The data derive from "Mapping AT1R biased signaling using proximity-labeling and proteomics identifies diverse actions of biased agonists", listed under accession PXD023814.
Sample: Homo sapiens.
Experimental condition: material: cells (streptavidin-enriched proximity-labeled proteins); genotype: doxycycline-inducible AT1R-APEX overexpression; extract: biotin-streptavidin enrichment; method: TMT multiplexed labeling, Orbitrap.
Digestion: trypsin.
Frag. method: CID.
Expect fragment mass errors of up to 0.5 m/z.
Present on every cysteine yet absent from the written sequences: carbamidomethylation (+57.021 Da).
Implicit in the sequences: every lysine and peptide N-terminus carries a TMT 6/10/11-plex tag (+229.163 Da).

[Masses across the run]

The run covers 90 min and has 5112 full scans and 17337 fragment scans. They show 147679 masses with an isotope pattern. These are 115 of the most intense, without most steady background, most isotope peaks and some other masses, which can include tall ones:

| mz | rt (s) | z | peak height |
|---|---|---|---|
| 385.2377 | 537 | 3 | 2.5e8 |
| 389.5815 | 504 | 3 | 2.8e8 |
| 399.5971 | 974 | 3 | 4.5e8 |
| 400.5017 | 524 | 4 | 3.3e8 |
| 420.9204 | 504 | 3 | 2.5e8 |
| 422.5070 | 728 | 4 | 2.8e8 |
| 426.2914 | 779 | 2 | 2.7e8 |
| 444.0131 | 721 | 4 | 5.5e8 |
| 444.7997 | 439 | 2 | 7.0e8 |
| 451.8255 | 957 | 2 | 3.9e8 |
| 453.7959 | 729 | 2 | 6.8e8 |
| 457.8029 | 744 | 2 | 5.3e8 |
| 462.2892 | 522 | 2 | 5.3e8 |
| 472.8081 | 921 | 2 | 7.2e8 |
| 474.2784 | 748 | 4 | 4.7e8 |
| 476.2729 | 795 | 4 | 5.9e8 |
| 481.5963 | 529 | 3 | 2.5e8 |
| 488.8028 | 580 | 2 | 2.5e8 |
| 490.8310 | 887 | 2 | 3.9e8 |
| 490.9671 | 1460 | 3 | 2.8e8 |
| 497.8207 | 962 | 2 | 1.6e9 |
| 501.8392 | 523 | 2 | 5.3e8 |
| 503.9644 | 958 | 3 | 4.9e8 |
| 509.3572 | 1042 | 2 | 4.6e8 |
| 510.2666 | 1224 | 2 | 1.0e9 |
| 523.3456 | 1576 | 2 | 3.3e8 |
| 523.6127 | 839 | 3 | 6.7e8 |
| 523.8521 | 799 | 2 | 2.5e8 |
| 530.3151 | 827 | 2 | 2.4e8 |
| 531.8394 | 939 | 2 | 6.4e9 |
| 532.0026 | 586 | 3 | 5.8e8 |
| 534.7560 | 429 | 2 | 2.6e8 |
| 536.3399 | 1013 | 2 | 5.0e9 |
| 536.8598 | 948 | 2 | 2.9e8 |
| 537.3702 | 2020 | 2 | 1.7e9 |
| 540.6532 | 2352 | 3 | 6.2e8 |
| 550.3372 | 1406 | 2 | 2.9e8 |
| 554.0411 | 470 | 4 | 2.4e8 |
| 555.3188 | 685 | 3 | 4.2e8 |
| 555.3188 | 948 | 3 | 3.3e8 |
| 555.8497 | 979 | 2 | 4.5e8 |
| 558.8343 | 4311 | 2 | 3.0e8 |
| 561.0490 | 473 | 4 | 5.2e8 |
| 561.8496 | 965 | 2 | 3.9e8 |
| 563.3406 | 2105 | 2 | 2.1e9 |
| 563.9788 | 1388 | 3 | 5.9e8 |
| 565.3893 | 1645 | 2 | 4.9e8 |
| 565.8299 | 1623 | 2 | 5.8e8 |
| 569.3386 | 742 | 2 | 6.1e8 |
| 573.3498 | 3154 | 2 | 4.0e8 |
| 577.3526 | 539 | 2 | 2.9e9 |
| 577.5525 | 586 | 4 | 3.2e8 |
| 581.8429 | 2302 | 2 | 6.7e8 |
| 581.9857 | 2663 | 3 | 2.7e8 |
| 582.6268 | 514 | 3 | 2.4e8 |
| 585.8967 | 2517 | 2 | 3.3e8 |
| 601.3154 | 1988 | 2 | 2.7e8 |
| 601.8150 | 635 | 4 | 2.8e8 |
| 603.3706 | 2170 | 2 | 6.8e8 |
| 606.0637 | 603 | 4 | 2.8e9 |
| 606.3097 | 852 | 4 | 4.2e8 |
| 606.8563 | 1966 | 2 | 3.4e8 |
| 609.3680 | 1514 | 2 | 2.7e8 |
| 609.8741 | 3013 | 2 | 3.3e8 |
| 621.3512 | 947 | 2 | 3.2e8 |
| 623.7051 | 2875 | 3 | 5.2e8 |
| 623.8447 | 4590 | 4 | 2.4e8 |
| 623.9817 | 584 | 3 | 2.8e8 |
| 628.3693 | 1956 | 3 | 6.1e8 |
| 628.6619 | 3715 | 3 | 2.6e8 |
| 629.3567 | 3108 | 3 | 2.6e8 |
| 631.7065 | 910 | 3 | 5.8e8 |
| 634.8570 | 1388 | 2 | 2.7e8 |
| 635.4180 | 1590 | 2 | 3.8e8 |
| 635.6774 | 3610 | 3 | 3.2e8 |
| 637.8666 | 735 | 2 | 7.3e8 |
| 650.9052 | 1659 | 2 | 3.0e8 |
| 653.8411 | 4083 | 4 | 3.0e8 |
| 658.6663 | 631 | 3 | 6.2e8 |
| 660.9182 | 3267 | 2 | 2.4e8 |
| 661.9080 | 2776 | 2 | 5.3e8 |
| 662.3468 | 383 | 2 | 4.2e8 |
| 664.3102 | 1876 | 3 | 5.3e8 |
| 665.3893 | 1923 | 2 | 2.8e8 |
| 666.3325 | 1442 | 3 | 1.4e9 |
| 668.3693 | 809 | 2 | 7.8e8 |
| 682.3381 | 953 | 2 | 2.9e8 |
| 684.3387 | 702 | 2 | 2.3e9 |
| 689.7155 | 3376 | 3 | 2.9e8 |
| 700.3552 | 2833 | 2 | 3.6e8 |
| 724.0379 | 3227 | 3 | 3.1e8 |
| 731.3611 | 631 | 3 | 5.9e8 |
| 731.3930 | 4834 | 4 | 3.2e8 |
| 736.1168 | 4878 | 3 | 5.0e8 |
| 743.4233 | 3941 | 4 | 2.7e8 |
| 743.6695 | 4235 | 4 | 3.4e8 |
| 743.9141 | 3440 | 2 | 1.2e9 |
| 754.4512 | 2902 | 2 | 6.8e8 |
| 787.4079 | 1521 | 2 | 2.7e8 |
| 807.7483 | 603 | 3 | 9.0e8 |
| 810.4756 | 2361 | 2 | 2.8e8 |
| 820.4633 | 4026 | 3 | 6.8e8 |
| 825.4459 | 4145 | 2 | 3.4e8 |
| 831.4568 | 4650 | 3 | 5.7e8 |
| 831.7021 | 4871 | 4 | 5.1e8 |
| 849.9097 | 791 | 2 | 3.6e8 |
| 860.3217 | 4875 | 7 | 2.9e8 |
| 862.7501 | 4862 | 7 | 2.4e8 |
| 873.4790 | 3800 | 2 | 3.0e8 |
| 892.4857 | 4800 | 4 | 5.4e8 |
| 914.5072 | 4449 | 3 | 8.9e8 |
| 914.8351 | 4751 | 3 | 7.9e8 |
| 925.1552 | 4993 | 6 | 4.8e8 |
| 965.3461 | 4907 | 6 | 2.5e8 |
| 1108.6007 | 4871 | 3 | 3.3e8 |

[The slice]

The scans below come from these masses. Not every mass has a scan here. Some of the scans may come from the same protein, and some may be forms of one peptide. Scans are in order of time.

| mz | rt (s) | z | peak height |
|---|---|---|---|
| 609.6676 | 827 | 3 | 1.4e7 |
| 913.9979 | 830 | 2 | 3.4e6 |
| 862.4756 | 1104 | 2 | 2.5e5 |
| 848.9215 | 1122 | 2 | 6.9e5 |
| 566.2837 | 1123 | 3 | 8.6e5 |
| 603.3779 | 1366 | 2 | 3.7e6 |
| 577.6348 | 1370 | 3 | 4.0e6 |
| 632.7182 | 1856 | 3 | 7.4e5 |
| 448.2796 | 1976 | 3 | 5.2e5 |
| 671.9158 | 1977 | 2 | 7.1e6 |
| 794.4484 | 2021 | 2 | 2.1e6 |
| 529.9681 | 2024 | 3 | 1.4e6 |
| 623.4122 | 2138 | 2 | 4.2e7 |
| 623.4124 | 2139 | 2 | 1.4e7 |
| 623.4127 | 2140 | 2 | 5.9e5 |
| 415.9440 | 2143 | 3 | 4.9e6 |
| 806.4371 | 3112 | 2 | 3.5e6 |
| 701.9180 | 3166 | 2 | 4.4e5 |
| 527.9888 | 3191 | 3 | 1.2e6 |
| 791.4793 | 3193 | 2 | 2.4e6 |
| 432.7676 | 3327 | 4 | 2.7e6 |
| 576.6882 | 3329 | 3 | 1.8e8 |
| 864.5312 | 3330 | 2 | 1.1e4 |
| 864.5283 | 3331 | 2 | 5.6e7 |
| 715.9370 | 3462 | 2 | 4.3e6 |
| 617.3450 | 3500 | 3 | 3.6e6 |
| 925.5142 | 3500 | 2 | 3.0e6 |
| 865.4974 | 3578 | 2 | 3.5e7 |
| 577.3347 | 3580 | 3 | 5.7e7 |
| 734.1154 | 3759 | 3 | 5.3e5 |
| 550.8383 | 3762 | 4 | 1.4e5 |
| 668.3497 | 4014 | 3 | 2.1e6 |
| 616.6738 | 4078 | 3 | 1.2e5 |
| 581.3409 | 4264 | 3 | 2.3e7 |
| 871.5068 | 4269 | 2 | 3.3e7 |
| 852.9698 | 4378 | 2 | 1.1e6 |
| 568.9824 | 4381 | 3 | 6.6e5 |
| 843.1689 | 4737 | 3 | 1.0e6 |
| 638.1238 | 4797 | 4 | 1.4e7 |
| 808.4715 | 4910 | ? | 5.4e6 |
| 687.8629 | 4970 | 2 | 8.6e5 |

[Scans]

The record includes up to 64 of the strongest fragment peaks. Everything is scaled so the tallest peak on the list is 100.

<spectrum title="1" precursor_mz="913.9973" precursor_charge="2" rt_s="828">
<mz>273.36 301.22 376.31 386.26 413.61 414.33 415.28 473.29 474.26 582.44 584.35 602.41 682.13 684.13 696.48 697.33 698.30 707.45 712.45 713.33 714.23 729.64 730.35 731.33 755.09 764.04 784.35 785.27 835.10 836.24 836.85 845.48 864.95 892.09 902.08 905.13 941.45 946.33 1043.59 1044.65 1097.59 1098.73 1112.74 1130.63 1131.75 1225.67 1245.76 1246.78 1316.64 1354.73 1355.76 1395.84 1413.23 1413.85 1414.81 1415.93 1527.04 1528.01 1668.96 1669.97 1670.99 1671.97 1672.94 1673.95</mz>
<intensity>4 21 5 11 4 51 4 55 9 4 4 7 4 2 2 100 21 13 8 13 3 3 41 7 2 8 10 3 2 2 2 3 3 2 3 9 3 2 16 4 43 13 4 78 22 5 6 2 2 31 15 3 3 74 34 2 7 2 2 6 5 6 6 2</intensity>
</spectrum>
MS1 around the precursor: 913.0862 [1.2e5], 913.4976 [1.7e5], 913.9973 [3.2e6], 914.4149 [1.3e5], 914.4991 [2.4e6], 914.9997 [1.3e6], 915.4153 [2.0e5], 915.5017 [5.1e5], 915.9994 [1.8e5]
Likeliest peptide: AIPADSPTDQEPK
Confidence: 99%
Source protein: Choline/ethanolamine transporter FLVCR1 (FLVCR1, Q9Y5Y0)
Identified fragments: 376.31 (y1), 473.29 (y2), 602.41 (y3), 730.35 (y4), 845.48 (y5), 1043.59 (y7), 1130.63 (y8), 1245.76 (y9), 1316.64 (y10), 1413.85 (y11), 707.45 (y11^2), 764.04 (y12^2), 301.22 (b1), 414.33 (b2), 582.44 (b4), 697.33 (b5), 784.35 (b6), 1097.59 (b9), 1225.67 (b10), 1354.73 (b11), 584.35 (y3-H2O), 712.45 (y4-H2O), 713.33 (y4-NH3), 1112.74 (y8-H2O), 1395.84 (y11-H2O), 273.36 (a1), 386.26 (a2), 905.13 (prec-H2O^2), 415.28 (b2 13C), 474.26 (y2 13C), 698.30 (b5 13C), 714.23 (y4-NH3 13C), 731.33 (y4 13C), 785.27 (b6 13C), 1044.65 (y7 13C), 1098.73 (b9 13C), 1131.75 (y8 13C), 1246.78 (y9 13C), 1355.76 (b11 13C), 1414.81 (y11 13C)

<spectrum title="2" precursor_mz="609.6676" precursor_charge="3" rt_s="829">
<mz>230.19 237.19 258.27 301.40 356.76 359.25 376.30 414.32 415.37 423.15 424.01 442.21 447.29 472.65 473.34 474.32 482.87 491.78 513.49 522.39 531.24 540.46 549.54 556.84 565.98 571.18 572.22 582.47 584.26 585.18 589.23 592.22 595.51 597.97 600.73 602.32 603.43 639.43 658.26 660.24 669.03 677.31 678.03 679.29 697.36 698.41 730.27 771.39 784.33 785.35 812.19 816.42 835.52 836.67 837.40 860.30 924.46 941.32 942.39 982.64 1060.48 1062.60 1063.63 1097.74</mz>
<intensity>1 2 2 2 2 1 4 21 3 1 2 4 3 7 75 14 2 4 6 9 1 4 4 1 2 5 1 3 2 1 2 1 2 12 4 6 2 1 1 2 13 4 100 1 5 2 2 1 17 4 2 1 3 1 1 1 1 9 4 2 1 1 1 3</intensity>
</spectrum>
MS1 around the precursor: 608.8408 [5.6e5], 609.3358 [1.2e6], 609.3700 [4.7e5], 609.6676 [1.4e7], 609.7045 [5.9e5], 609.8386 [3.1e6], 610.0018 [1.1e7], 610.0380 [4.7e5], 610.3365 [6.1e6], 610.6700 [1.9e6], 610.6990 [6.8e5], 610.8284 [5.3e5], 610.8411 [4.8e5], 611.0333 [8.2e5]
The same neutral mass as scan 1, at another charge and at about the same time. Recurring here: scan 1's b2, b4, b5, b6, b9, y1, y2 and y3.
Likeliest peptide: AIPADSPTDQEPK
Confidence: 99%
Source protein: Choline/ethanolamine transporter FLVCR1 (FLVCR1, Q9Y5Y0)
Identified fragments: 376.30 (y1), 473.34 (y2), 237.19 (y2^2), 602.32 (y3), 522.39 (y7^2), 565.98 (y8^2), 414.32 (b2), 582.47 (b4), 697.36 (b5), 784.33 (b6), 982.64 (b8), 491.78 (b8^2), 1097.74 (b9), 549.54 (b9^2), 678.03 (b11^2), 513.49 (y7-H2O^2), 540.46 (b9-H2O^2), 669.03 (b11-H2O^2), 415.37 (b2 13C), 474.32 (y2 13C), 603.43 (y3 13C), 698.41 (b5 13C), 785.35 (b6 13C)

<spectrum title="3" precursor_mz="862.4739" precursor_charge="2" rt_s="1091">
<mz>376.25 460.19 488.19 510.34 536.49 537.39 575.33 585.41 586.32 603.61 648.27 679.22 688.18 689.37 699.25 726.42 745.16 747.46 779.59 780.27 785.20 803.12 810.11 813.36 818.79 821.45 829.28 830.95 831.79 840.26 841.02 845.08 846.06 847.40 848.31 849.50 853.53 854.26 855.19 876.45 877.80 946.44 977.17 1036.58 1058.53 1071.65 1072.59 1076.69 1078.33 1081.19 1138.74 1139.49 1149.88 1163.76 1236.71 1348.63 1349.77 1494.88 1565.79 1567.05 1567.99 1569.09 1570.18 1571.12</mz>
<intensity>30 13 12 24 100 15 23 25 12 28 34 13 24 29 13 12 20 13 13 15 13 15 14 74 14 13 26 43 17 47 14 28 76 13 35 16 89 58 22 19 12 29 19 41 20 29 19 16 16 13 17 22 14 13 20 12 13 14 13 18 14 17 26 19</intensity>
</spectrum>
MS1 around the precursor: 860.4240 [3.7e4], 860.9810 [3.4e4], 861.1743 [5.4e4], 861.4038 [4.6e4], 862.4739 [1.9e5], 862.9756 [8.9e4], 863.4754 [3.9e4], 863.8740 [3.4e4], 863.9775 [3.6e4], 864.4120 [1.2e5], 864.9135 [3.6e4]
Likeliest peptide: GNSSLGMTVSANK
Confidence: 99%
Source protein: Multiple PDZ domain protein (MPDZ, O75970)
Identified fragments: 376.25 (y1), 648.27 (y4), 747.46 (y5), 848.31 (y6), 1036.58 (y8), 1236.71 (y10), 488.19 (b3), 688.18 (b5), 745.16 (b6), 876.45 (b7), 1348.63 (b12), 1058.53 (b9-H2O), 460.19 (a3), 575.33 (b4 or y9^2), 853.53 (prec-H2O^2), 854.26 (prec-NH3^2), 849.50 (y6 13C), 1349.77 (b12 13C)

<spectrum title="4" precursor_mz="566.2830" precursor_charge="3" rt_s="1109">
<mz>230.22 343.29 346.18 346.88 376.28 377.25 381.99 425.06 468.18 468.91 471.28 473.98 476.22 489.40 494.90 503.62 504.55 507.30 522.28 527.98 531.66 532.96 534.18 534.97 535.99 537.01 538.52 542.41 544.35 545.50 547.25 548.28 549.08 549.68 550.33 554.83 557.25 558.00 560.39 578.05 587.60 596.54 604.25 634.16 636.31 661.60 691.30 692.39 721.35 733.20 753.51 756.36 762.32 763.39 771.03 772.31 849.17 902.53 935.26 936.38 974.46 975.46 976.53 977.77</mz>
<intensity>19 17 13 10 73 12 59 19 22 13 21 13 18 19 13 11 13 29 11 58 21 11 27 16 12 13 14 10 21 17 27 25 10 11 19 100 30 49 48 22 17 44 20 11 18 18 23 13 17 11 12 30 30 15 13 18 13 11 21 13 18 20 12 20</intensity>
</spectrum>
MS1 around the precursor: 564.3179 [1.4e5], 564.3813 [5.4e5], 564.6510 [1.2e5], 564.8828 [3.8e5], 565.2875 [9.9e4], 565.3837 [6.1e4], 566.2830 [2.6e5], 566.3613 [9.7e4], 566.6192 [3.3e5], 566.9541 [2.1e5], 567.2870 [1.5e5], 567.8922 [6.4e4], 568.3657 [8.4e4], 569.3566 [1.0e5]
Likeliest peptide: FSNLASDEQDSVR
Confidence: 99%
Source protein: Serine/threonine-protein phosphatase 2A 65 kDa regulatory subunit A alpha isoform (PPP2R1A, P30153)
Identified fragments: 476.22 (y4), 604.25 (y5), 733.20 (y6), 935.26 (y8), 468.18 (y8^2), 503.62 (y9^2), 691.30 (b4), 762.32 (b5), 547.25 (b8^2), 425.06 (b6^2 or y7^2), 692.39 (b4 13C), 763.39 (b5 13C), 936.38 (y8 13C)

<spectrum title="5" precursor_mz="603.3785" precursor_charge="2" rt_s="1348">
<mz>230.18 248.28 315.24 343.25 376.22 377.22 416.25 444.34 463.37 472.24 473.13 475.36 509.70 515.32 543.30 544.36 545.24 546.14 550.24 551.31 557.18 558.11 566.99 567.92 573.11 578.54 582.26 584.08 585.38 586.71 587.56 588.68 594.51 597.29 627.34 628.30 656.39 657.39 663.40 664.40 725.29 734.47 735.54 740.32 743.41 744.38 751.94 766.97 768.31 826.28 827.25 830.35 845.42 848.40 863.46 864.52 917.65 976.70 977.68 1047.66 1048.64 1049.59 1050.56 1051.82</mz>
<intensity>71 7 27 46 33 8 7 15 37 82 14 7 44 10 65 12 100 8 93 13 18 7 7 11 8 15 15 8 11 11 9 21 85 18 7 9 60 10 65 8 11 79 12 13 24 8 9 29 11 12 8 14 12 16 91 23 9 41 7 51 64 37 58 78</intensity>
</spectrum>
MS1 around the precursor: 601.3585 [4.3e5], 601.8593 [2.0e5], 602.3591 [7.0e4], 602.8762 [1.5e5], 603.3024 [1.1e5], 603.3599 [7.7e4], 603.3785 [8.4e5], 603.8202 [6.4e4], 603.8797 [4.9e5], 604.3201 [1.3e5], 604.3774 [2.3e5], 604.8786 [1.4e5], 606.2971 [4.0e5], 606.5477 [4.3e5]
Likeliest peptide: IEALSSK
Confidence: 99%
Source protein: TNF receptor-associated factor 2 (TRAF2, Q12933)
Identified fragments: 376.22 (y1), 463.37 (y2), 550.24 (y3), 663.40 (y4), 734.47 (y5), 863.46 (y6), 343.25 (b1), 472.24 (b2), 543.30 (b3), 656.39 (b4), 743.41 (b5), 830.35 (b6), 845.42 (y6-H2O), 315.24 (a1), 444.34 (a2), 515.32 (a3), 594.51 (prec-H2O^2), 377.22 (y1 13C), 473.13 (b2 13C), 544.36 (b3 13C), 551.31 (y3 13C), 657.39 (b4 13C), 664.40 (y4 13C), 735.54 (y5 13C), 744.38 (b5 13C), 864.52 (y6 13C)

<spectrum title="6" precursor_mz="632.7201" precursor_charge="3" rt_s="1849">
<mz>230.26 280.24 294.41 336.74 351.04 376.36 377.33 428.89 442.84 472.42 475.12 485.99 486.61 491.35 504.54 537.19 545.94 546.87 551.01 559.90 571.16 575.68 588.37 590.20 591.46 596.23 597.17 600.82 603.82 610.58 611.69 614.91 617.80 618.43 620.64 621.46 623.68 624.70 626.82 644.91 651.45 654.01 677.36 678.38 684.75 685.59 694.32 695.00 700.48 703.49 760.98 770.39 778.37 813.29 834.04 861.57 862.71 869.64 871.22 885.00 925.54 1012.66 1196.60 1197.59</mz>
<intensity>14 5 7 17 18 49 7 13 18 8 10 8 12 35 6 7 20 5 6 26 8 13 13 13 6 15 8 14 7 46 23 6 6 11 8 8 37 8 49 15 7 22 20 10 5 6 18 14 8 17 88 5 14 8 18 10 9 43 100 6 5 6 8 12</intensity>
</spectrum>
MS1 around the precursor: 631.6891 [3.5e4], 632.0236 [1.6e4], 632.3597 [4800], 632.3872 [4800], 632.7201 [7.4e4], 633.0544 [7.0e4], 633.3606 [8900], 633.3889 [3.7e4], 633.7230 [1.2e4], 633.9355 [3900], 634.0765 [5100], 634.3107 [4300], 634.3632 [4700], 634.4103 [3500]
Likeliest peptide: KIPSSFTSVDK
Confidence: 99%
Source protein: Terminal uridylyltransferase 4 (TUT4, Q5TAX3)
Identified fragments: 376.36 (y1), 491.35 (y2), 677.36 (y4), 778.37 (y5), 925.54 (y6), 1012.66 (y7), 1196.60 (y9), 294.41 (b1^2), 700.48 (b2), 351.04 (b2^2), 442.84 (b4^2), 486.61 (b5^2), 559.90 (b6^2), 610.58 (b7^2), 654.01 (b8^2), 703.49 (b9^2), 760.98 (b10^2), 644.91 (b8-H2O^2), 694.32 (b9-H2O^2), 626.82 (prec-H2O^3), 377.33 (y1 13C), 678.38 (y4 13C)

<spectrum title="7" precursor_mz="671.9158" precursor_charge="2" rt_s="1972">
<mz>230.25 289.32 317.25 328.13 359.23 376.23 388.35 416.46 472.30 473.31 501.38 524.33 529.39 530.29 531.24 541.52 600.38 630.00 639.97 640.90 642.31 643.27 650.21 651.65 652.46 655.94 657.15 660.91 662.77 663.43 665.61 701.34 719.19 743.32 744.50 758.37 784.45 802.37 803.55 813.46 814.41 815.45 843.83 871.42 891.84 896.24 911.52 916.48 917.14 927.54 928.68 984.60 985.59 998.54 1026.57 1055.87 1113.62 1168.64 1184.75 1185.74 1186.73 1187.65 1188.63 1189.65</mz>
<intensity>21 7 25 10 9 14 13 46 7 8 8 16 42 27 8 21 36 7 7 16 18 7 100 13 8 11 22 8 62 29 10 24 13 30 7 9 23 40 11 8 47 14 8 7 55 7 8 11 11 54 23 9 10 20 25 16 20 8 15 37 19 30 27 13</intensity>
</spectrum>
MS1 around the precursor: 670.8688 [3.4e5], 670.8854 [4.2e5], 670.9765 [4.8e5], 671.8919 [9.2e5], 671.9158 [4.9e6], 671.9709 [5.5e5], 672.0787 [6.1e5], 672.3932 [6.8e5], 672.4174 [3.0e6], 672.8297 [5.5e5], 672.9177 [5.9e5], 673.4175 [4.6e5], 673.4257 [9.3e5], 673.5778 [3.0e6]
Likeliest peptide: SVLATTPVGLR
Confidence: 99%
Source protein: Transmembrane protein 132E (TMEM132E, Q6IEE7)
Identified fragments: 541.52 (y5), 642.31 (y6), 743.32 (y7), 814.41 (y8), 927.54 (y9), 1026.57 (y10), 317.25 (b1), 416.46 (b2), 529.39 (b3), 600.38 (b4), 701.34 (b5), 802.37 (b6), 998.54 (b8), 1168.64 (b10), 328.13 (y3-NH3), 524.33 (y5-NH3), 784.45 (b6-H2O), 289.32 (a1), 388.35 (a2), 501.38 (a3), 871.42 (a7), 662.77 (prec-H2O^2), 643.27 (y6 13C), 744.50 (y7 13C), 803.55 (b6 13C), 815.45 (y8 13C), 928.68 (y9 13C)

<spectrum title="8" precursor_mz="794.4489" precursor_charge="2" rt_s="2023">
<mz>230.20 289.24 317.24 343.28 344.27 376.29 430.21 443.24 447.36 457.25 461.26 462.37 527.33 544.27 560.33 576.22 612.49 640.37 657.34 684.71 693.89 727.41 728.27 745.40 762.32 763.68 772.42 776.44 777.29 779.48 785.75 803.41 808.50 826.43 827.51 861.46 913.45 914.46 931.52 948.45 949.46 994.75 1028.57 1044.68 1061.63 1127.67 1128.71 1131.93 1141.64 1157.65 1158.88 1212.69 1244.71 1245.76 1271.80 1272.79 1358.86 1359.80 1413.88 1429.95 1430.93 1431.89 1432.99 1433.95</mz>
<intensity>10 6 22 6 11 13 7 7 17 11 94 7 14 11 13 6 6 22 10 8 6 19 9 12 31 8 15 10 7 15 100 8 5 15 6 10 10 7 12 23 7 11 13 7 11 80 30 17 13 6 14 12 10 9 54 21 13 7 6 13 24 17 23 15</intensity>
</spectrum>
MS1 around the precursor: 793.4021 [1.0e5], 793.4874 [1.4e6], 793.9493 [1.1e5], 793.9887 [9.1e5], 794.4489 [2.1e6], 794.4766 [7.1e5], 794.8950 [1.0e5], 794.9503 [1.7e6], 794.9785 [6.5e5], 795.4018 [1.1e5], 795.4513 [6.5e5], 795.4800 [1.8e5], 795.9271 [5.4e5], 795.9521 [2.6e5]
Likeliest peptide: SPLLSVSVDGTQR
Confidence: 99%
Source protein: Propionyl-CoA carboxylase alpha chain, mitochondrial (PCCA, P05165)
Identified fragments: 461.26 (y4), 576.22 (y5), 762.32 (y7), 861.46 (y8), 948.45 (y9), 1061.63 (y10), 1271.80 (y12), 317.24 (b1), 527.33 (b3), 640.37 (b4), 727.41 (b5), 826.43 (b6), 913.45 (b7), 1127.67 (b9), 1413.88 (b12), 443.24 (y4-H2O), 657.34 (y6-H2O), 745.40 (y7-NH3), 931.52 (y9-NH3), 1157.65 (y11-NH3), 808.50 (b6-H2O), 289.24 (a1), 612.49 (a4), 785.75 (prec-H2O^2), 462.37 (y4 13C), 728.27 (b5 13C), 827.51 (b6 13C), 914.46 (b7 13C), 949.46 (y9 13C), 1128.71 (b9 13C), 1272.79 (y12 13C)

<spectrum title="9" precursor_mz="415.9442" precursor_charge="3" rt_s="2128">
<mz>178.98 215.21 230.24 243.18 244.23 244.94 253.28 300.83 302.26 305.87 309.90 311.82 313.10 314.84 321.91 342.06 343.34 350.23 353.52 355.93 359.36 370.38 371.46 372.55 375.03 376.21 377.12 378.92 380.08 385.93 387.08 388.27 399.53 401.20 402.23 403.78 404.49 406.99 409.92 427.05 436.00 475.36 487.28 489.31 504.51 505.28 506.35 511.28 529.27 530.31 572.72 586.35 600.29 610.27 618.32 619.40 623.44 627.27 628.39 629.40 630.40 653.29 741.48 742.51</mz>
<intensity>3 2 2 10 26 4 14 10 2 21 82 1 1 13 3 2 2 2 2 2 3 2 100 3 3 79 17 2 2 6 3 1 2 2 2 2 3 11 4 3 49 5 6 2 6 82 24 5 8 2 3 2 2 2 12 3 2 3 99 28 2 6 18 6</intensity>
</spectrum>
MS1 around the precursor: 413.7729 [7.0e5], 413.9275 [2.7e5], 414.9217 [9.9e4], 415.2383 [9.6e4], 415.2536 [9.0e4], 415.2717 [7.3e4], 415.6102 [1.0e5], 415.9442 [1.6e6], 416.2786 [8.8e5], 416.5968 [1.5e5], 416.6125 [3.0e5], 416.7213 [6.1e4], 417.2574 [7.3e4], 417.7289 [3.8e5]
Likeliest peptide: VVTVLEK
Confidence: 95%
Source protein: Biotin--protein ligase (HLCS, P50747)
Identified fragments: 376.21 (y1), 505.28 (y2), 253.28 (y2^2), 618.32 (y3), 309.90 (y3^2), 529.27 (b3), 628.39 (b4), 314.84 (b4^2), 741.48 (b5), 371.46 (b5^2), 436.00 (b6^2), 487.28 (y2-H2O), 511.28 (b3-H2O), 305.87 (b4-H2O^2), 377.12 (y1 13C), 506.35 (y2 13C), 530.31 (b3 13C), 619.40 (y3 13C), 629.40 (b4 13C), 742.51 (b5 13C)

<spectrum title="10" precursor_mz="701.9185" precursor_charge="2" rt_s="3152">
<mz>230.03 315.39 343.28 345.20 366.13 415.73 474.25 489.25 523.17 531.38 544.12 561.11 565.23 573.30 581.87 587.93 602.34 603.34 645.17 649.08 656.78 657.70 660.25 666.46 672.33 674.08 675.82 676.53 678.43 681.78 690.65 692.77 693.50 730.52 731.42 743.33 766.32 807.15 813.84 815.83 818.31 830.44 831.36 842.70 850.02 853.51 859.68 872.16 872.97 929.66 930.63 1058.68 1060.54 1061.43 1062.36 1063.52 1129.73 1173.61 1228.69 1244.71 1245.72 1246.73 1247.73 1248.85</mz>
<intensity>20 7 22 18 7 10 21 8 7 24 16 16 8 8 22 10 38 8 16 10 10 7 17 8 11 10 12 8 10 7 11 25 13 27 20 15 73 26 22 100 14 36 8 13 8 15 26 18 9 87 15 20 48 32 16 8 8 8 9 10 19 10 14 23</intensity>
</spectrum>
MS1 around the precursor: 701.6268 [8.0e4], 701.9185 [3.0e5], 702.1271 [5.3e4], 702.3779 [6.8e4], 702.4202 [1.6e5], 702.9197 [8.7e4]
Likeliest peptide: LMSVAVVEAVR
Confidence: 99%
Source protein: Biotin--protein ligase (HLCS, P50747)
Identified fragments: 345.20 (y3), 573.30 (y5), 672.33 (y6), 743.33 (y7), 929.66 (y9), 1060.54 (y10), 343.28 (b1), 660.25 (b4), 830.44 (b6), 1058.68 (b8), 1129.73 (b9), 1228.69 (b10), 315.39 (a1), 474.25 (y4 or b2), 692.77 (prec-H2O^2), 831.36 (b6 13C), 930.63 (y9 13C), 1061.43 (y10 13C)

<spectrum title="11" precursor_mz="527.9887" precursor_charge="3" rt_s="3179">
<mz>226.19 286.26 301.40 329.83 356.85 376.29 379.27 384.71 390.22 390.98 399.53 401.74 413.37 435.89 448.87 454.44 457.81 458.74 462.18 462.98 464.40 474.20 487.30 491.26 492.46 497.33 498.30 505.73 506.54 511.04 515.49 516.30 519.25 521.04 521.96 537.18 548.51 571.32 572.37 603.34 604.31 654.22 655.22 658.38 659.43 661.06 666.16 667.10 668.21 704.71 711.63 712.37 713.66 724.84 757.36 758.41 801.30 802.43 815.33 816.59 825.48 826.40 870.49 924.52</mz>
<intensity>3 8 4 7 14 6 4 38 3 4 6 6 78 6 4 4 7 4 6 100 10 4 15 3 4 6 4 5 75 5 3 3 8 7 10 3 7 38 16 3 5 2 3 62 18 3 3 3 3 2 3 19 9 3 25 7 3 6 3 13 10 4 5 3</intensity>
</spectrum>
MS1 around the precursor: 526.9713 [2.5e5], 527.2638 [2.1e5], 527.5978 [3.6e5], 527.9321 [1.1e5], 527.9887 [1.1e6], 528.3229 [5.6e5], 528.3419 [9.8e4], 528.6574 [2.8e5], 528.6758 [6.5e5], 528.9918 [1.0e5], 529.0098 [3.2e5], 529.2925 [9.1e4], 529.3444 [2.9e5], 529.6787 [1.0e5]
Likeliest peptide: GSLPQLVSPIVSR
Confidence: 99%
Source protein: Multiple PDZ domain protein (MPDZ, O75970)
Identified fragments: 474.20 (y4), 571.32 (y5), 286.26 (y5^2), 658.38 (y6), 329.83 (y6^2), 757.36 (y7), 379.27 (y7^2), 870.49 (y8), 435.89 (y8^2), 487.30 (b3), 712.37 (b5), 356.85 (b5^2), 825.48 (b6), 413.37 (b6^2), 924.52 (b7), 462.98 (b7^2), 506.54 (b8^2), 521.96 (prec-H2O^3), 572.37 (y5 13C), 659.43 (y6 13C), 758.41 (y7 13C), 826.40 (b6 13C)

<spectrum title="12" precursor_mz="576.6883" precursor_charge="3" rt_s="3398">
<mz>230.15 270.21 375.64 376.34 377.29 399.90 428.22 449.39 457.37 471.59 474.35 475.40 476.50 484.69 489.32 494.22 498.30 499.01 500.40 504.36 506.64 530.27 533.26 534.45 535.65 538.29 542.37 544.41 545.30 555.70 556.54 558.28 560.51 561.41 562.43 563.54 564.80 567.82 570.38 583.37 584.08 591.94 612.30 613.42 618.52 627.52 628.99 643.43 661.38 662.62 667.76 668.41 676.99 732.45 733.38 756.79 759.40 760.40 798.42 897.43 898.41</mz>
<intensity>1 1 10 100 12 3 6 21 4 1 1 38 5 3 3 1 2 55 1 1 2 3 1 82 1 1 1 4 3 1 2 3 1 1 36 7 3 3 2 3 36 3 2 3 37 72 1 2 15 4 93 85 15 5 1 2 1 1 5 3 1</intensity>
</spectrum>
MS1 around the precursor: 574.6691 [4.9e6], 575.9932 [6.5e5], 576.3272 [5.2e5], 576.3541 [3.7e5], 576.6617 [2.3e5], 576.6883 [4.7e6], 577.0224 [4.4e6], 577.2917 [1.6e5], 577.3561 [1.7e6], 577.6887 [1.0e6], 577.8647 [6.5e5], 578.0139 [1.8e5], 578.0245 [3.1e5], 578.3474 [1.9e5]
Likeliest peptide: SPMPGVVVAVSVK
Confidence: 99%
Source protein: Propionyl-CoA carboxylase alpha chain, mitochondrial (PCCA, P05165)
Identified fragments: 376.34 (y1), 475.40 (y2), 562.43 (y3), 661.38 (y4), 732.45 (y5), 798.42 (b6), 399.90 (b6^2), 897.43 (b7), 449.39 (b7^2), 499.01 (b8^2), 534.45 (b9^2), 584.08 (b10^2), 627.52 (b11^2), 676.99 (b12^2), 618.52 (b11-H2O^2), 377.29 (y1 13C), 476.50 (y2 13C), 563.54 (y3 13C), 733.38 (y5 13C), 898.41 (b7 13C)

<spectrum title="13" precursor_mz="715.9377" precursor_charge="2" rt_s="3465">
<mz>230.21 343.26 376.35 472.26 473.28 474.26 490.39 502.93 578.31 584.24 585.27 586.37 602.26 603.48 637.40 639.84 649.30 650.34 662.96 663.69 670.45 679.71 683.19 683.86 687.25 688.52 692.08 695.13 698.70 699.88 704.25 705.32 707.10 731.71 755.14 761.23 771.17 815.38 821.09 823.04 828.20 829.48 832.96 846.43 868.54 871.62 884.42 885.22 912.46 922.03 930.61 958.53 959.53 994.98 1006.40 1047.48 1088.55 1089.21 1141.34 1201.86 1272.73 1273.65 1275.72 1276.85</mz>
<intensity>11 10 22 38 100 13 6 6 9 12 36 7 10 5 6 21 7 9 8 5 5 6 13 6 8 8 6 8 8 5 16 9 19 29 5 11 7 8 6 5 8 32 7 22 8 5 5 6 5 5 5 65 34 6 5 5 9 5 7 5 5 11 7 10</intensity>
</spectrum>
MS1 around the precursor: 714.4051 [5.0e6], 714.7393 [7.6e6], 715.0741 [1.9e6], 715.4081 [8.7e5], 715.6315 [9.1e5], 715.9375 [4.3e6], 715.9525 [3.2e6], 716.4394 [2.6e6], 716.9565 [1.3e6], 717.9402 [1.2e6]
Likeliest peptide: LEIMLEPK
Confidence: 99%
Source protein: Sodium-dependent neutral amino acid transporter B(0)AT2 (SLC6A15, Q9H2J7)
Identified fragments: 376.35 (y1), 473.28 (y2), 602.26 (y3), 846.43 (y5), 959.53 (y6), 1088.55 (y7), 343.26 (b1), 472.26 (b2), 585.27 (b3), 829.48 (b5), 958.53 (b6), 584.24 (y3-H2O), 707.10 (prec-H2O^2), 474.26 (y2 13C), 586.37 (b3 13C)

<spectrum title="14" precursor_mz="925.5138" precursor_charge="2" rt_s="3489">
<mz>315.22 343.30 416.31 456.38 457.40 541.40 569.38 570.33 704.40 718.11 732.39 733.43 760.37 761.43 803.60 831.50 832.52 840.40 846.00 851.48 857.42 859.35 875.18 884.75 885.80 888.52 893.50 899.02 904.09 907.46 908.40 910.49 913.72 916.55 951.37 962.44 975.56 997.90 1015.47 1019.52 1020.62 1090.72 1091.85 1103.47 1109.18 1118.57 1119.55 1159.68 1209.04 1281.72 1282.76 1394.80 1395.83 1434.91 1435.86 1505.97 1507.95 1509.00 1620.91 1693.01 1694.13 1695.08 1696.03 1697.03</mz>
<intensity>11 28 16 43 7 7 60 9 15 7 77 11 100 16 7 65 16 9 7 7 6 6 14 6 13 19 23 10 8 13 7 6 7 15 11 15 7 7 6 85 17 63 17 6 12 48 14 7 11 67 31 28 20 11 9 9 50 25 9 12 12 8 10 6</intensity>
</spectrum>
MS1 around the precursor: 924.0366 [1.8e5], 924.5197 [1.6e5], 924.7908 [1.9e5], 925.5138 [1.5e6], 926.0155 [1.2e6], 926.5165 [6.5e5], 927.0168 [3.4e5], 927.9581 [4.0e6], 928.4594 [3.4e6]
Likeliest peptide: ILLYVGSDSQEALGR
Confidence: 99%
Source protein: Biotin--protein ligase (HLCS, P50747)
Identified fragments: 416.31 (y4), 760.37 (y7), 962.44 (y9), 1019.52 (y10), 1118.57 (y11), 1281.72 (y12), 1394.80 (y13), 1507.95 (y14), 343.30 (b1), 456.38 (b2), 569.38 (b3), 732.39 (b4), 831.50 (b5), 888.52 (b6), 975.56 (b7), 1090.72 (b8), 1434.91 (b11), 1505.97 (b12), 857.42 (y8-H2O), 1159.68 (b9-H2O), 315.22 (a1), 541.40 (a3), 704.40 (a4), 803.60 (a5), 916.55 (prec-H2O^2), 457.40 (b2 13C), 570.33 (b3 13C), 733.43 (b4 13C), 761.43 (y7 13C), 832.52 (b5 13C), 1020.62 (y10 13C), 1091.85 (b8 13C), 1119.55 (y11 13C), 1282.76 (y12 13C), 1395.83 (y13 13C), 1435.86 (b11 13C), 1509.00 (y14 13C)

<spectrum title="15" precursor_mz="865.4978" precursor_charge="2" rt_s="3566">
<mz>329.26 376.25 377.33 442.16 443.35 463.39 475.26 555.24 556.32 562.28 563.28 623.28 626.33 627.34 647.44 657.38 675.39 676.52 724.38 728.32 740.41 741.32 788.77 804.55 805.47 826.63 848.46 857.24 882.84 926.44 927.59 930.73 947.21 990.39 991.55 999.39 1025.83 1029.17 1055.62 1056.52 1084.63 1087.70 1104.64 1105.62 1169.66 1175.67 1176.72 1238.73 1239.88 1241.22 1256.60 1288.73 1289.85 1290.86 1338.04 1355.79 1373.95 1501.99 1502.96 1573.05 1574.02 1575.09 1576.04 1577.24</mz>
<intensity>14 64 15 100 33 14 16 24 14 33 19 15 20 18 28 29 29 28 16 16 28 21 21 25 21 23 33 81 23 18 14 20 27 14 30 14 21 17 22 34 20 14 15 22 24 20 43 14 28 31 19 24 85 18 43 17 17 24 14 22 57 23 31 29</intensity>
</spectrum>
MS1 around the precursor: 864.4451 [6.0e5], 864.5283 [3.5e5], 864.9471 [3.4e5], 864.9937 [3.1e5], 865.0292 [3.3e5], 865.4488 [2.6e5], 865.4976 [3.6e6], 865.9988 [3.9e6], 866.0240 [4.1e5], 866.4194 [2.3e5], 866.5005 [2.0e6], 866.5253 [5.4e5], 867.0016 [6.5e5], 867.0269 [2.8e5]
Likeliest peptide: PDIANWELSVK
Confidence: 99%
Source protein: Propionyl-CoA carboxylase alpha chain, mitochondrial (PCCA, P05165)
Identified fragments: 376.25 (y1), 475.26 (y2), 562.28 (y3), 675.39 (y4), 804.55 (y5), 990.39 (y6), 1104.64 (y7), 1175.67 (y8), 1288.73 (y9), 442.16 (b2), 555.24 (b3), 626.33 (b4), 740.41 (b5), 926.44 (b6), 1055.62 (b7), 657.38 (y4-H2O), 377.33 (y1 13C), 443.35 (b2 13C)

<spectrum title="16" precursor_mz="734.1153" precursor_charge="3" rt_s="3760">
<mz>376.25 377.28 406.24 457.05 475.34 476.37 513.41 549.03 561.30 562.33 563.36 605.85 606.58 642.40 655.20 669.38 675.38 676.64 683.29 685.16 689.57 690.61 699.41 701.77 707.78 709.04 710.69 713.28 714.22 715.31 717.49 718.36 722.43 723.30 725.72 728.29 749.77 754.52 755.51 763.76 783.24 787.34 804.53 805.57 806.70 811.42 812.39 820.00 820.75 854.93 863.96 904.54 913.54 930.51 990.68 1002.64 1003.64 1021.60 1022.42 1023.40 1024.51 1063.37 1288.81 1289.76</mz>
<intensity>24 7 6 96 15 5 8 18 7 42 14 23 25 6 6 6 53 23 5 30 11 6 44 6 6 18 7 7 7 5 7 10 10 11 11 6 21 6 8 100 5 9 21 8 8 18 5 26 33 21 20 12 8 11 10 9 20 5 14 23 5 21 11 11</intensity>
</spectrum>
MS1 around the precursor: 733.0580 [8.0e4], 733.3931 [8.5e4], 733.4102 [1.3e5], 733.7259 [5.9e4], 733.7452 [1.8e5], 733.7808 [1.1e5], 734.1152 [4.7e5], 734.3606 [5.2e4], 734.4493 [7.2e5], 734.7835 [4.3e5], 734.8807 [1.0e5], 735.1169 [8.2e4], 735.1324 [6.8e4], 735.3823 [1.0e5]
Compared with scan 15, this peptide measures about 470.34 Da heavier. The peaks in common include scan 15's y1, y2, y3, y4, y5, y6 and y9.
Likeliest peptide: IKPDIANWELSVK
Confidence: 99%
Source protein: Propionyl-CoA carboxylase alpha chain, mitochondrial (PCCA, P05165)
Identified fragments: 376.25 (y1), 475.34 (y2), 562.33 (y3), 675.38 (y4), 804.53 (y5), 990.68 (y6), 1288.81 (y9), 457.05 (b4^2), 513.41 (b5^2), 549.03 (b6^2), 605.85 (b7^2), 699.41 (b8^2), 763.76 (b9^2), 820.00 (b10^2), 863.96 (b11^2), 754.52 (b9-H2O^2), 811.42 (b10-NH3^2 or b10-H2O^2), 854.93 (b11-NH3^2 or b11-H2O^2), 728.29 (prec-H2O^3), 377.28 (y1 13C), 476.37 (y2 13C), 563.36 (y3 13C), 805.57 (y5 13C)

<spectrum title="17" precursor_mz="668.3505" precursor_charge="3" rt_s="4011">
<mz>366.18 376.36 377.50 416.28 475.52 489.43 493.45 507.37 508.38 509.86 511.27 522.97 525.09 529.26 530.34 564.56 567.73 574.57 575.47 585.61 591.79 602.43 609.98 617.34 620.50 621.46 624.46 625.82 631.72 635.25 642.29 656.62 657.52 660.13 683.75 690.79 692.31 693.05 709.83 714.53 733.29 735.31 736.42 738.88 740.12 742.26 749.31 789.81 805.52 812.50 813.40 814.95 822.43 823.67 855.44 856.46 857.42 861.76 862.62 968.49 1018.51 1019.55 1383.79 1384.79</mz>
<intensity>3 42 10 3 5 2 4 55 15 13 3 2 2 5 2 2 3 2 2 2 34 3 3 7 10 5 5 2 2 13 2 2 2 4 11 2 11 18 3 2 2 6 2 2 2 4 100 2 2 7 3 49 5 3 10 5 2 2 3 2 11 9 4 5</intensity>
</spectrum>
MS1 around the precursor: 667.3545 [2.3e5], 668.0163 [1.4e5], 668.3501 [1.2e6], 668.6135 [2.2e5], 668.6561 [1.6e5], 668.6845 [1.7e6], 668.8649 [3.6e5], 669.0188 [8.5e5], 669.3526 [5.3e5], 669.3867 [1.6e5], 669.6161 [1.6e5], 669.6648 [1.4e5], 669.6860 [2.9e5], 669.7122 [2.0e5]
Likeliest peptide: WPNDIYYSDLMK
Confidence: 99%
Source protein: Biotin--protein ligase (HLCS, P50747)
Identified fragments: 376.36 (y1), 507.37 (y2), 620.50 (y3), 735.31 (y4), 822.43 (y5), 493.45 (y6^2), 416.28 (b1), 742.26 (b4), 855.44 (b5), 1018.51 (b6), 509.86 (b6^2), 591.79 (b7^2), 635.25 (b8^2), 1383.79 (b9), 692.31 (b9^2), 749.31 (b10^2), 602.43 (y3-H2O), 968.49 (y6-NH3), 683.75 (b9-H2O^2 or b9-NH3^2), 377.50 (y1 13C), 508.38 (y2 13C), 621.46 (y3 13C), 736.42 (y4 13C), 856.46 (b5 13C), 1019.55 (b6 13C)

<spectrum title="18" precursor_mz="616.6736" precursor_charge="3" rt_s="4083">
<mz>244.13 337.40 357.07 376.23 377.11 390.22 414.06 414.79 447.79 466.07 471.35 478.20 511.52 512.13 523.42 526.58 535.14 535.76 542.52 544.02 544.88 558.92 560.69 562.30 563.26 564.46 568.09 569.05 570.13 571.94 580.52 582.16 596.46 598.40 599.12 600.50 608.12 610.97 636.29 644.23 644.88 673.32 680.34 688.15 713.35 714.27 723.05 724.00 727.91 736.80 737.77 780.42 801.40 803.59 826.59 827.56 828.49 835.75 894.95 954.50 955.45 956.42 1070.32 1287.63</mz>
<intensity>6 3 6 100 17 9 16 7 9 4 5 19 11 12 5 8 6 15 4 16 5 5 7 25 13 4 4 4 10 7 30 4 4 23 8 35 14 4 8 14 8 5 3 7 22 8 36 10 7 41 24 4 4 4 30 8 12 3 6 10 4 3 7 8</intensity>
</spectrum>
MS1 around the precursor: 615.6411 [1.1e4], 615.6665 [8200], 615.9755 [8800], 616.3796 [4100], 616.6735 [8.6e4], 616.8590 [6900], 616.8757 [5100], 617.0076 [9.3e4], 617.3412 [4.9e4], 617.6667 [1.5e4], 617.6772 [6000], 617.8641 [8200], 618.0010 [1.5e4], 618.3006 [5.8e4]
Likeliest peptide: LQELLQDCGWK
Confidence: 99%
Source protein: Separin (ESPL1, Q14674)
Identified fragments: 376.23 (y1), 562.30 (y2), 390.22 (y4^2), 447.79 (y5^2), 512.13 (y6^2), 471.35 (b2), 600.50 (b3), 713.35 (b4), 826.59 (b5), 414.06 (b5^2), 954.50 (b6), 478.20 (b6^2), 535.76 (b7^2), 644.23 (b9^2), 736.80 (b10^2), 680.34 (y9-H2O^2), 727.91 (b10-H2O^2), 377.11 (y1 13C), 714.27 (b4 13C), 827.56 (b5 13C), 955.45 (b6 13C)

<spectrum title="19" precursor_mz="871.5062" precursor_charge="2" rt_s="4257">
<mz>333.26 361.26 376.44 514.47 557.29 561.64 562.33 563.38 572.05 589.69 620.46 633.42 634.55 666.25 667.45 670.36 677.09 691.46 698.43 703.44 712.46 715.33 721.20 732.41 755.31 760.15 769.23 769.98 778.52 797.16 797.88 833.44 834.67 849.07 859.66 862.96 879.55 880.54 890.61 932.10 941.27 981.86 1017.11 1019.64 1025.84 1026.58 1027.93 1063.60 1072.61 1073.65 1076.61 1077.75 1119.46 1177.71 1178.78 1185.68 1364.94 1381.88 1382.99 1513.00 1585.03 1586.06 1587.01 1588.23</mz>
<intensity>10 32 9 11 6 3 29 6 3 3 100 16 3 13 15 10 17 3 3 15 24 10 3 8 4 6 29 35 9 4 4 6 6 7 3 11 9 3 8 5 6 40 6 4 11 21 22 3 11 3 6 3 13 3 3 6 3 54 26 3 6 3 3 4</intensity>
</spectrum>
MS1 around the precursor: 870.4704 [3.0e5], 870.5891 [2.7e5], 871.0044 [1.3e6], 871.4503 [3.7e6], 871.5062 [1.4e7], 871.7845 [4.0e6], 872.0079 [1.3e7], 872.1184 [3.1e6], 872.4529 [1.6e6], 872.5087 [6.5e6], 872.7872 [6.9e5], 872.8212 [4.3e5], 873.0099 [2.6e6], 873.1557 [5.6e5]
Likeliest peptide: MPVIKPDIANW
Confidence: 99%
Source protein: Propionyl-CoA carboxylase alpha chain, mitochondrial (PCCA, P05165)
Identified fragments: 715.33 (y6), 1072.61 (y7), 1185.68 (y8), 1381.88 (y10), 691.46 (y10^2), 361.26 (b1), 557.29 (b3), 670.36 (b4), 514.47 (b5^2), 620.46 (b7^2), 677.09 (b8^2), 712.46 (b9^2), 698.43 (y6-NH3), 333.26 (a1), 1073.65 (y7 13C), 1382.99 (y10 13C)

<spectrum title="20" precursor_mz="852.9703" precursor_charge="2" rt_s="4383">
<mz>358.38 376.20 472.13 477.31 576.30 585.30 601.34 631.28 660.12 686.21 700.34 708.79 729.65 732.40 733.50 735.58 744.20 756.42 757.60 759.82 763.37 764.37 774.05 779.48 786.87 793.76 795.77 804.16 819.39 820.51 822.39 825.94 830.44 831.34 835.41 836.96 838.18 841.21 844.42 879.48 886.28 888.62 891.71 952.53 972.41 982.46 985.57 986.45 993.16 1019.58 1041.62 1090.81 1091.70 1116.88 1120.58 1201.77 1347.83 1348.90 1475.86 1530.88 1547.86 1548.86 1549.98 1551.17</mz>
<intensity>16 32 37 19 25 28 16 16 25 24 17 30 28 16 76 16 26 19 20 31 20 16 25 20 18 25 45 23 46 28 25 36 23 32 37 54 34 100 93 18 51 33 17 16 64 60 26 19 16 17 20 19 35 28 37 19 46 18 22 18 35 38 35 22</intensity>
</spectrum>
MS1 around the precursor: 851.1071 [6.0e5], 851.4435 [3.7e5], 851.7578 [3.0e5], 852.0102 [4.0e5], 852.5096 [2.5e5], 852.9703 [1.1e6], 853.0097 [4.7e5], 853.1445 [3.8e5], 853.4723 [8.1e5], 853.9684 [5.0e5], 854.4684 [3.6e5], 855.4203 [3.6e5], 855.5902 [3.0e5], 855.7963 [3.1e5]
Likeliest peptide: QGGITAEVMMGILR
Confidence: 99%
Source protein: Secernin-2 (SCRN2, Q96FV2)
Identified fragments: 819.39 (y7), 1019.58 (y9), 1120.58 (y10), 1347.83 (y13), 358.38 (b1), 472.13 (b3), 585.30 (b4), 686.21 (b5), 757.60 (b6), 886.28 (b7), 985.57 (b8), 1530.88 (b13), 820.51 (y7 13C), 986.45 (b8 13C), 1348.90 (y13 13C)

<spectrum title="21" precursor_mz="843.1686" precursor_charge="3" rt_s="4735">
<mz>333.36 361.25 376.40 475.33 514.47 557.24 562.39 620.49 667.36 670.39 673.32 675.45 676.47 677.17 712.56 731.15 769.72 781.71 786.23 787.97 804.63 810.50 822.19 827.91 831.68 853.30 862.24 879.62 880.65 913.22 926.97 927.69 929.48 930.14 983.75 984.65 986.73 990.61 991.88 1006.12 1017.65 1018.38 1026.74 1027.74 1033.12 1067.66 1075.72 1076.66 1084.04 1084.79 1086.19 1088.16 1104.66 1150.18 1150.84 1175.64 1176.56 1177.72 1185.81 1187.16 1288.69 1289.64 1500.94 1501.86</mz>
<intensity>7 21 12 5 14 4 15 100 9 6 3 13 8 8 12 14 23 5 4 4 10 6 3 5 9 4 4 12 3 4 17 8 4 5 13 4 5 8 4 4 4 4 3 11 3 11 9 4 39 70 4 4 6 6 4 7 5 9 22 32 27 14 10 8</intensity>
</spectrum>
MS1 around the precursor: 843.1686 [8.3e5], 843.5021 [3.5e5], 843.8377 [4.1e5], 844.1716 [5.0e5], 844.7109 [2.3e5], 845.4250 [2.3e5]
Against scan 16, the neutral mass is about 327.16 Da heavier. Shared peaks include that scan's y1, y2, y3, y4, y5, y6 and y9. Moved by the same mass, divided by the ion's charge: scan 16's b5^2 to 677.17 (b8^2 here), b6^2 to 712.56 (b9^2 here), b7^2 to 769.72 (b10^2 here), b9^2 to 926.97 (b12^2 here), b10^2 to 983.75 (b13^2 here).
Likeliest peptide: MPVIKPDIANWELSVK
Confidence: 99%
Source protein: Propionyl-CoA carboxylase alpha chain, mitochondrial (PCCA, P05165)
Identified fragments: 376.40 (y1), 475.33 (y2), 562.39 (y3), 675.45 (y4), 804.63 (y5), 990.61 (y6), 1104.66 (y7), 1175.64 (y8), 1288.69 (y9), 1500.94 (y11), 929.48 (y12^2), 1084.04 (y15^2), 361.25 (b1), 557.24 (b3), 670.39 (b4), 1027.74 (b5), 514.47 (b5^2), 677.17 (b8^2), 712.56 (b9^2), 769.72 (b10^2), 926.97 (b12^2), 983.75 (b13^2), 1067.66 (b15-H2O^2), 333.36 (a1), 620.49 (b7^2 or y12^3), 1176.56 (y8 13C), 1289.64 (y9 13C), 1501.86 (y11 13C)

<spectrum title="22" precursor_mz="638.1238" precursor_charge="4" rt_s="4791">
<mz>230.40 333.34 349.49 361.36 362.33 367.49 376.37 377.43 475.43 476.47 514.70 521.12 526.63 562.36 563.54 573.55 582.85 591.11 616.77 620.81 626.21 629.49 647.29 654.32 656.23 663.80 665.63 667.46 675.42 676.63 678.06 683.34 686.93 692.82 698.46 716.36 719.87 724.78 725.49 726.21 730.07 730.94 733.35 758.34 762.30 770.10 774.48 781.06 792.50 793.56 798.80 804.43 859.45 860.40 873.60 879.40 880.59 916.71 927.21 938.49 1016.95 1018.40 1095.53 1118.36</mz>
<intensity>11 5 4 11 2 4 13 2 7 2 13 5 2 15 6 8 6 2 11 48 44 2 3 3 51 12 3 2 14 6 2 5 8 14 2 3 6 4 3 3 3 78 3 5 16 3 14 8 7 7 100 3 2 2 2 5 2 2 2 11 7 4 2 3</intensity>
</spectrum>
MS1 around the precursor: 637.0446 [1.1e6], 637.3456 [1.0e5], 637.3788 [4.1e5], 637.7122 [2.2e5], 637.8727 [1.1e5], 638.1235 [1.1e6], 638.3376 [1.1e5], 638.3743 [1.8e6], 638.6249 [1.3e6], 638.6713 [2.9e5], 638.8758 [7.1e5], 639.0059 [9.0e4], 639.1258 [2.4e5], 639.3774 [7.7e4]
Likeliest peptide: unassigned

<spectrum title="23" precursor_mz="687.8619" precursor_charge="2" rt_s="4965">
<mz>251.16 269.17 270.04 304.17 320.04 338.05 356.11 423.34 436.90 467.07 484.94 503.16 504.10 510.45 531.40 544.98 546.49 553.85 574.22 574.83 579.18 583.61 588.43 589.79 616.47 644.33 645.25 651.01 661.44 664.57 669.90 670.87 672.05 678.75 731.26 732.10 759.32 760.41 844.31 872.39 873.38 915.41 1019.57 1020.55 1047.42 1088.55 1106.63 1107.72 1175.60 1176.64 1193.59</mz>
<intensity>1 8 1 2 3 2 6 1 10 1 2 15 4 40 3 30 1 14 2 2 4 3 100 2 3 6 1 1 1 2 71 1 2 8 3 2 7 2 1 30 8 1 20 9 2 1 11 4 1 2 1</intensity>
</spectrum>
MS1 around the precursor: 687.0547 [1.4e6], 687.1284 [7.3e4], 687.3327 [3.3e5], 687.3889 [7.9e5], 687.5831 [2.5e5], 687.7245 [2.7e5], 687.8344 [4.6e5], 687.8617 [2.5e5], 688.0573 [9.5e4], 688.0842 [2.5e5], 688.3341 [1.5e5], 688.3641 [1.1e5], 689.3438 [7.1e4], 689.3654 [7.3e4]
Likeliest peptide: VMALDIFSSY
Confidence: 99%
Source protein: Multiple PDZ domain protein (MPDZ, O75970)
Identified fragments: 269.17 (y2), 356.11 (y3), 503.16 (y4), 731.26 (y6), 531.40 (b3), 644.33 (b4), 759.32 (b5), 872.39 (b6), 1019.57 (b7), 1106.63 (b8), 678.75 (prec-H2O^2), 504.10 (y4 13C), 645.25 (b4 13C), 760.41 (b5 13C), 873.38 (b6 13C), 1020.55 (b7 13C), 1107.72 (b8 13C)

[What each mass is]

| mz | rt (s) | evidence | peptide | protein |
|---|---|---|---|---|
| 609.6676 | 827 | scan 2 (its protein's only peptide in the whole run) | AIPADSPTDQEPK | FLVCR1 (rests on one peptide) |
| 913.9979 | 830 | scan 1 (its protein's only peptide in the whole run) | AIPADSPTDQEPK | FLVCR1 (rests on one peptide) |
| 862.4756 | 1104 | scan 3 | GNSSLGMTVSANK | MPDZ |
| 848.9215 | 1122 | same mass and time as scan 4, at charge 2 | FSNLASDEQDSVR | PPP2R1A |
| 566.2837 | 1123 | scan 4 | FSNLASDEQDSVR | PPP2R1A |
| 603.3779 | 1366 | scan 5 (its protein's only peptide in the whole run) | IEALSSK | TRAF2 (rests on one peptide) |
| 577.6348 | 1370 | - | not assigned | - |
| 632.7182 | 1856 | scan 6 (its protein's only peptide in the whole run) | KIPSSFTSVDK | TUT4 (rests on one peptide) |
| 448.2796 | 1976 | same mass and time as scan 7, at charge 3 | SVLATTPVGLR | TMEM132E |
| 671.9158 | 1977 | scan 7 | SVLATTPVGLR | TMEM132E |
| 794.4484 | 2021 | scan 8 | SPLLSVSVDGTQR | PCCA |
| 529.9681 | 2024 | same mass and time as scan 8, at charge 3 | SPLLSVSVDGTQR | PCCA |
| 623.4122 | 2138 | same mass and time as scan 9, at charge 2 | VVTVLEK | HLCS |
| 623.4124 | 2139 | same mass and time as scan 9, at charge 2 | VVTVLEK | HLCS |
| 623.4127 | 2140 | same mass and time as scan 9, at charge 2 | VVTVLEK | HLCS |
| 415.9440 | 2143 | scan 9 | VVTVLEK | HLCS |
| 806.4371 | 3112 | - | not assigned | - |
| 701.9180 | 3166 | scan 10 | LMSVAVVEAVR | HLCS |
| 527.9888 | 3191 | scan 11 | GSLPQLVSPIVSR | MPDZ |
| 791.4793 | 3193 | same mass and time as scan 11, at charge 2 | GSLPQLVSPIVSR | MPDZ |
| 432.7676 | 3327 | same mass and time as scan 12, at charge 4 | SPMPGVVVAVSVK | PCCA |
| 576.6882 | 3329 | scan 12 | SPMPGVVVAVSVK | PCCA |
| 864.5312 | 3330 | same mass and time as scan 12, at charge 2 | SPMPGVVVAVSVK | PCCA |
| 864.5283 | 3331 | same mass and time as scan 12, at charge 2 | SPMPGVVVAVSVK | PCCA |
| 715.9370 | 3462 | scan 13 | LEIMLEPK | SLC6A15 |
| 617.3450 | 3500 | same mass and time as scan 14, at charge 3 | ILLYVGSDSQEALGR | HLCS |
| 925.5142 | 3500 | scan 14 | ILLYVGSDSQEALGR | HLCS |
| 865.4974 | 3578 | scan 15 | PDIANWELSVK | PCCA |
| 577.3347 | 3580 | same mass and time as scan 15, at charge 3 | PDIANWELSVK | PCCA |
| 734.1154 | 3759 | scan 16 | IKPDIANWELSVK | PCCA |
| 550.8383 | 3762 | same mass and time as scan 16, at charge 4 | IKPDIANWELSVK | PCCA |
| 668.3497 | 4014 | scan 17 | WPNDIYYSDLMK | HLCS |
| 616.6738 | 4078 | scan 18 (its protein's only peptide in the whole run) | LQELLQDCGWK | ESPL1 (rests on one peptide) |
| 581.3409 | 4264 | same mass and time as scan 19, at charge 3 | MPVIKPDIANW | PCCA |
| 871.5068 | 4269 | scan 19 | MPVIKPDIANW | PCCA |
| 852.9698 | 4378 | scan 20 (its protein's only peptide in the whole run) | QGGITAEVMMGILR | SCRN2 (rests on one peptide) |
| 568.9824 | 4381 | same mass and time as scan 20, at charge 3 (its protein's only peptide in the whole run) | QGGITAEVMMGILR | SCRN2 (rests on one peptide) |
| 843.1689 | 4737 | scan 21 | MPVIKPDIANWELSVK | PCCA |
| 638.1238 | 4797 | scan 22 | not assigned | - |
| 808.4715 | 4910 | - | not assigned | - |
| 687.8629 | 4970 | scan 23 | VMALDIFSSY | MPDZ |

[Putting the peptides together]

- Scans 3, 11 and 23: 3 peptides of Multiple PDZ domain protein (MPDZ, O75970). These scans cover residues 223-235, 1014-1026 and 1108-1117 of its 2070 residues.
- Scans 8, 12, 15, 16, 19 and 21: 6 peptides of Propionyl-CoA carboxylase alpha chain, mitochondrial (PCCA, P05165). These scans cover residues 549-564, 600-612 and 664-676 of its 728 residues.
- Scans 9, 10, 14 and 17: 4 peptides of Biotin--protein ligase (HLCS, P50747). These scans cover residues 164-178, 544-554, 568-579 and 640-646 of its 726 residues.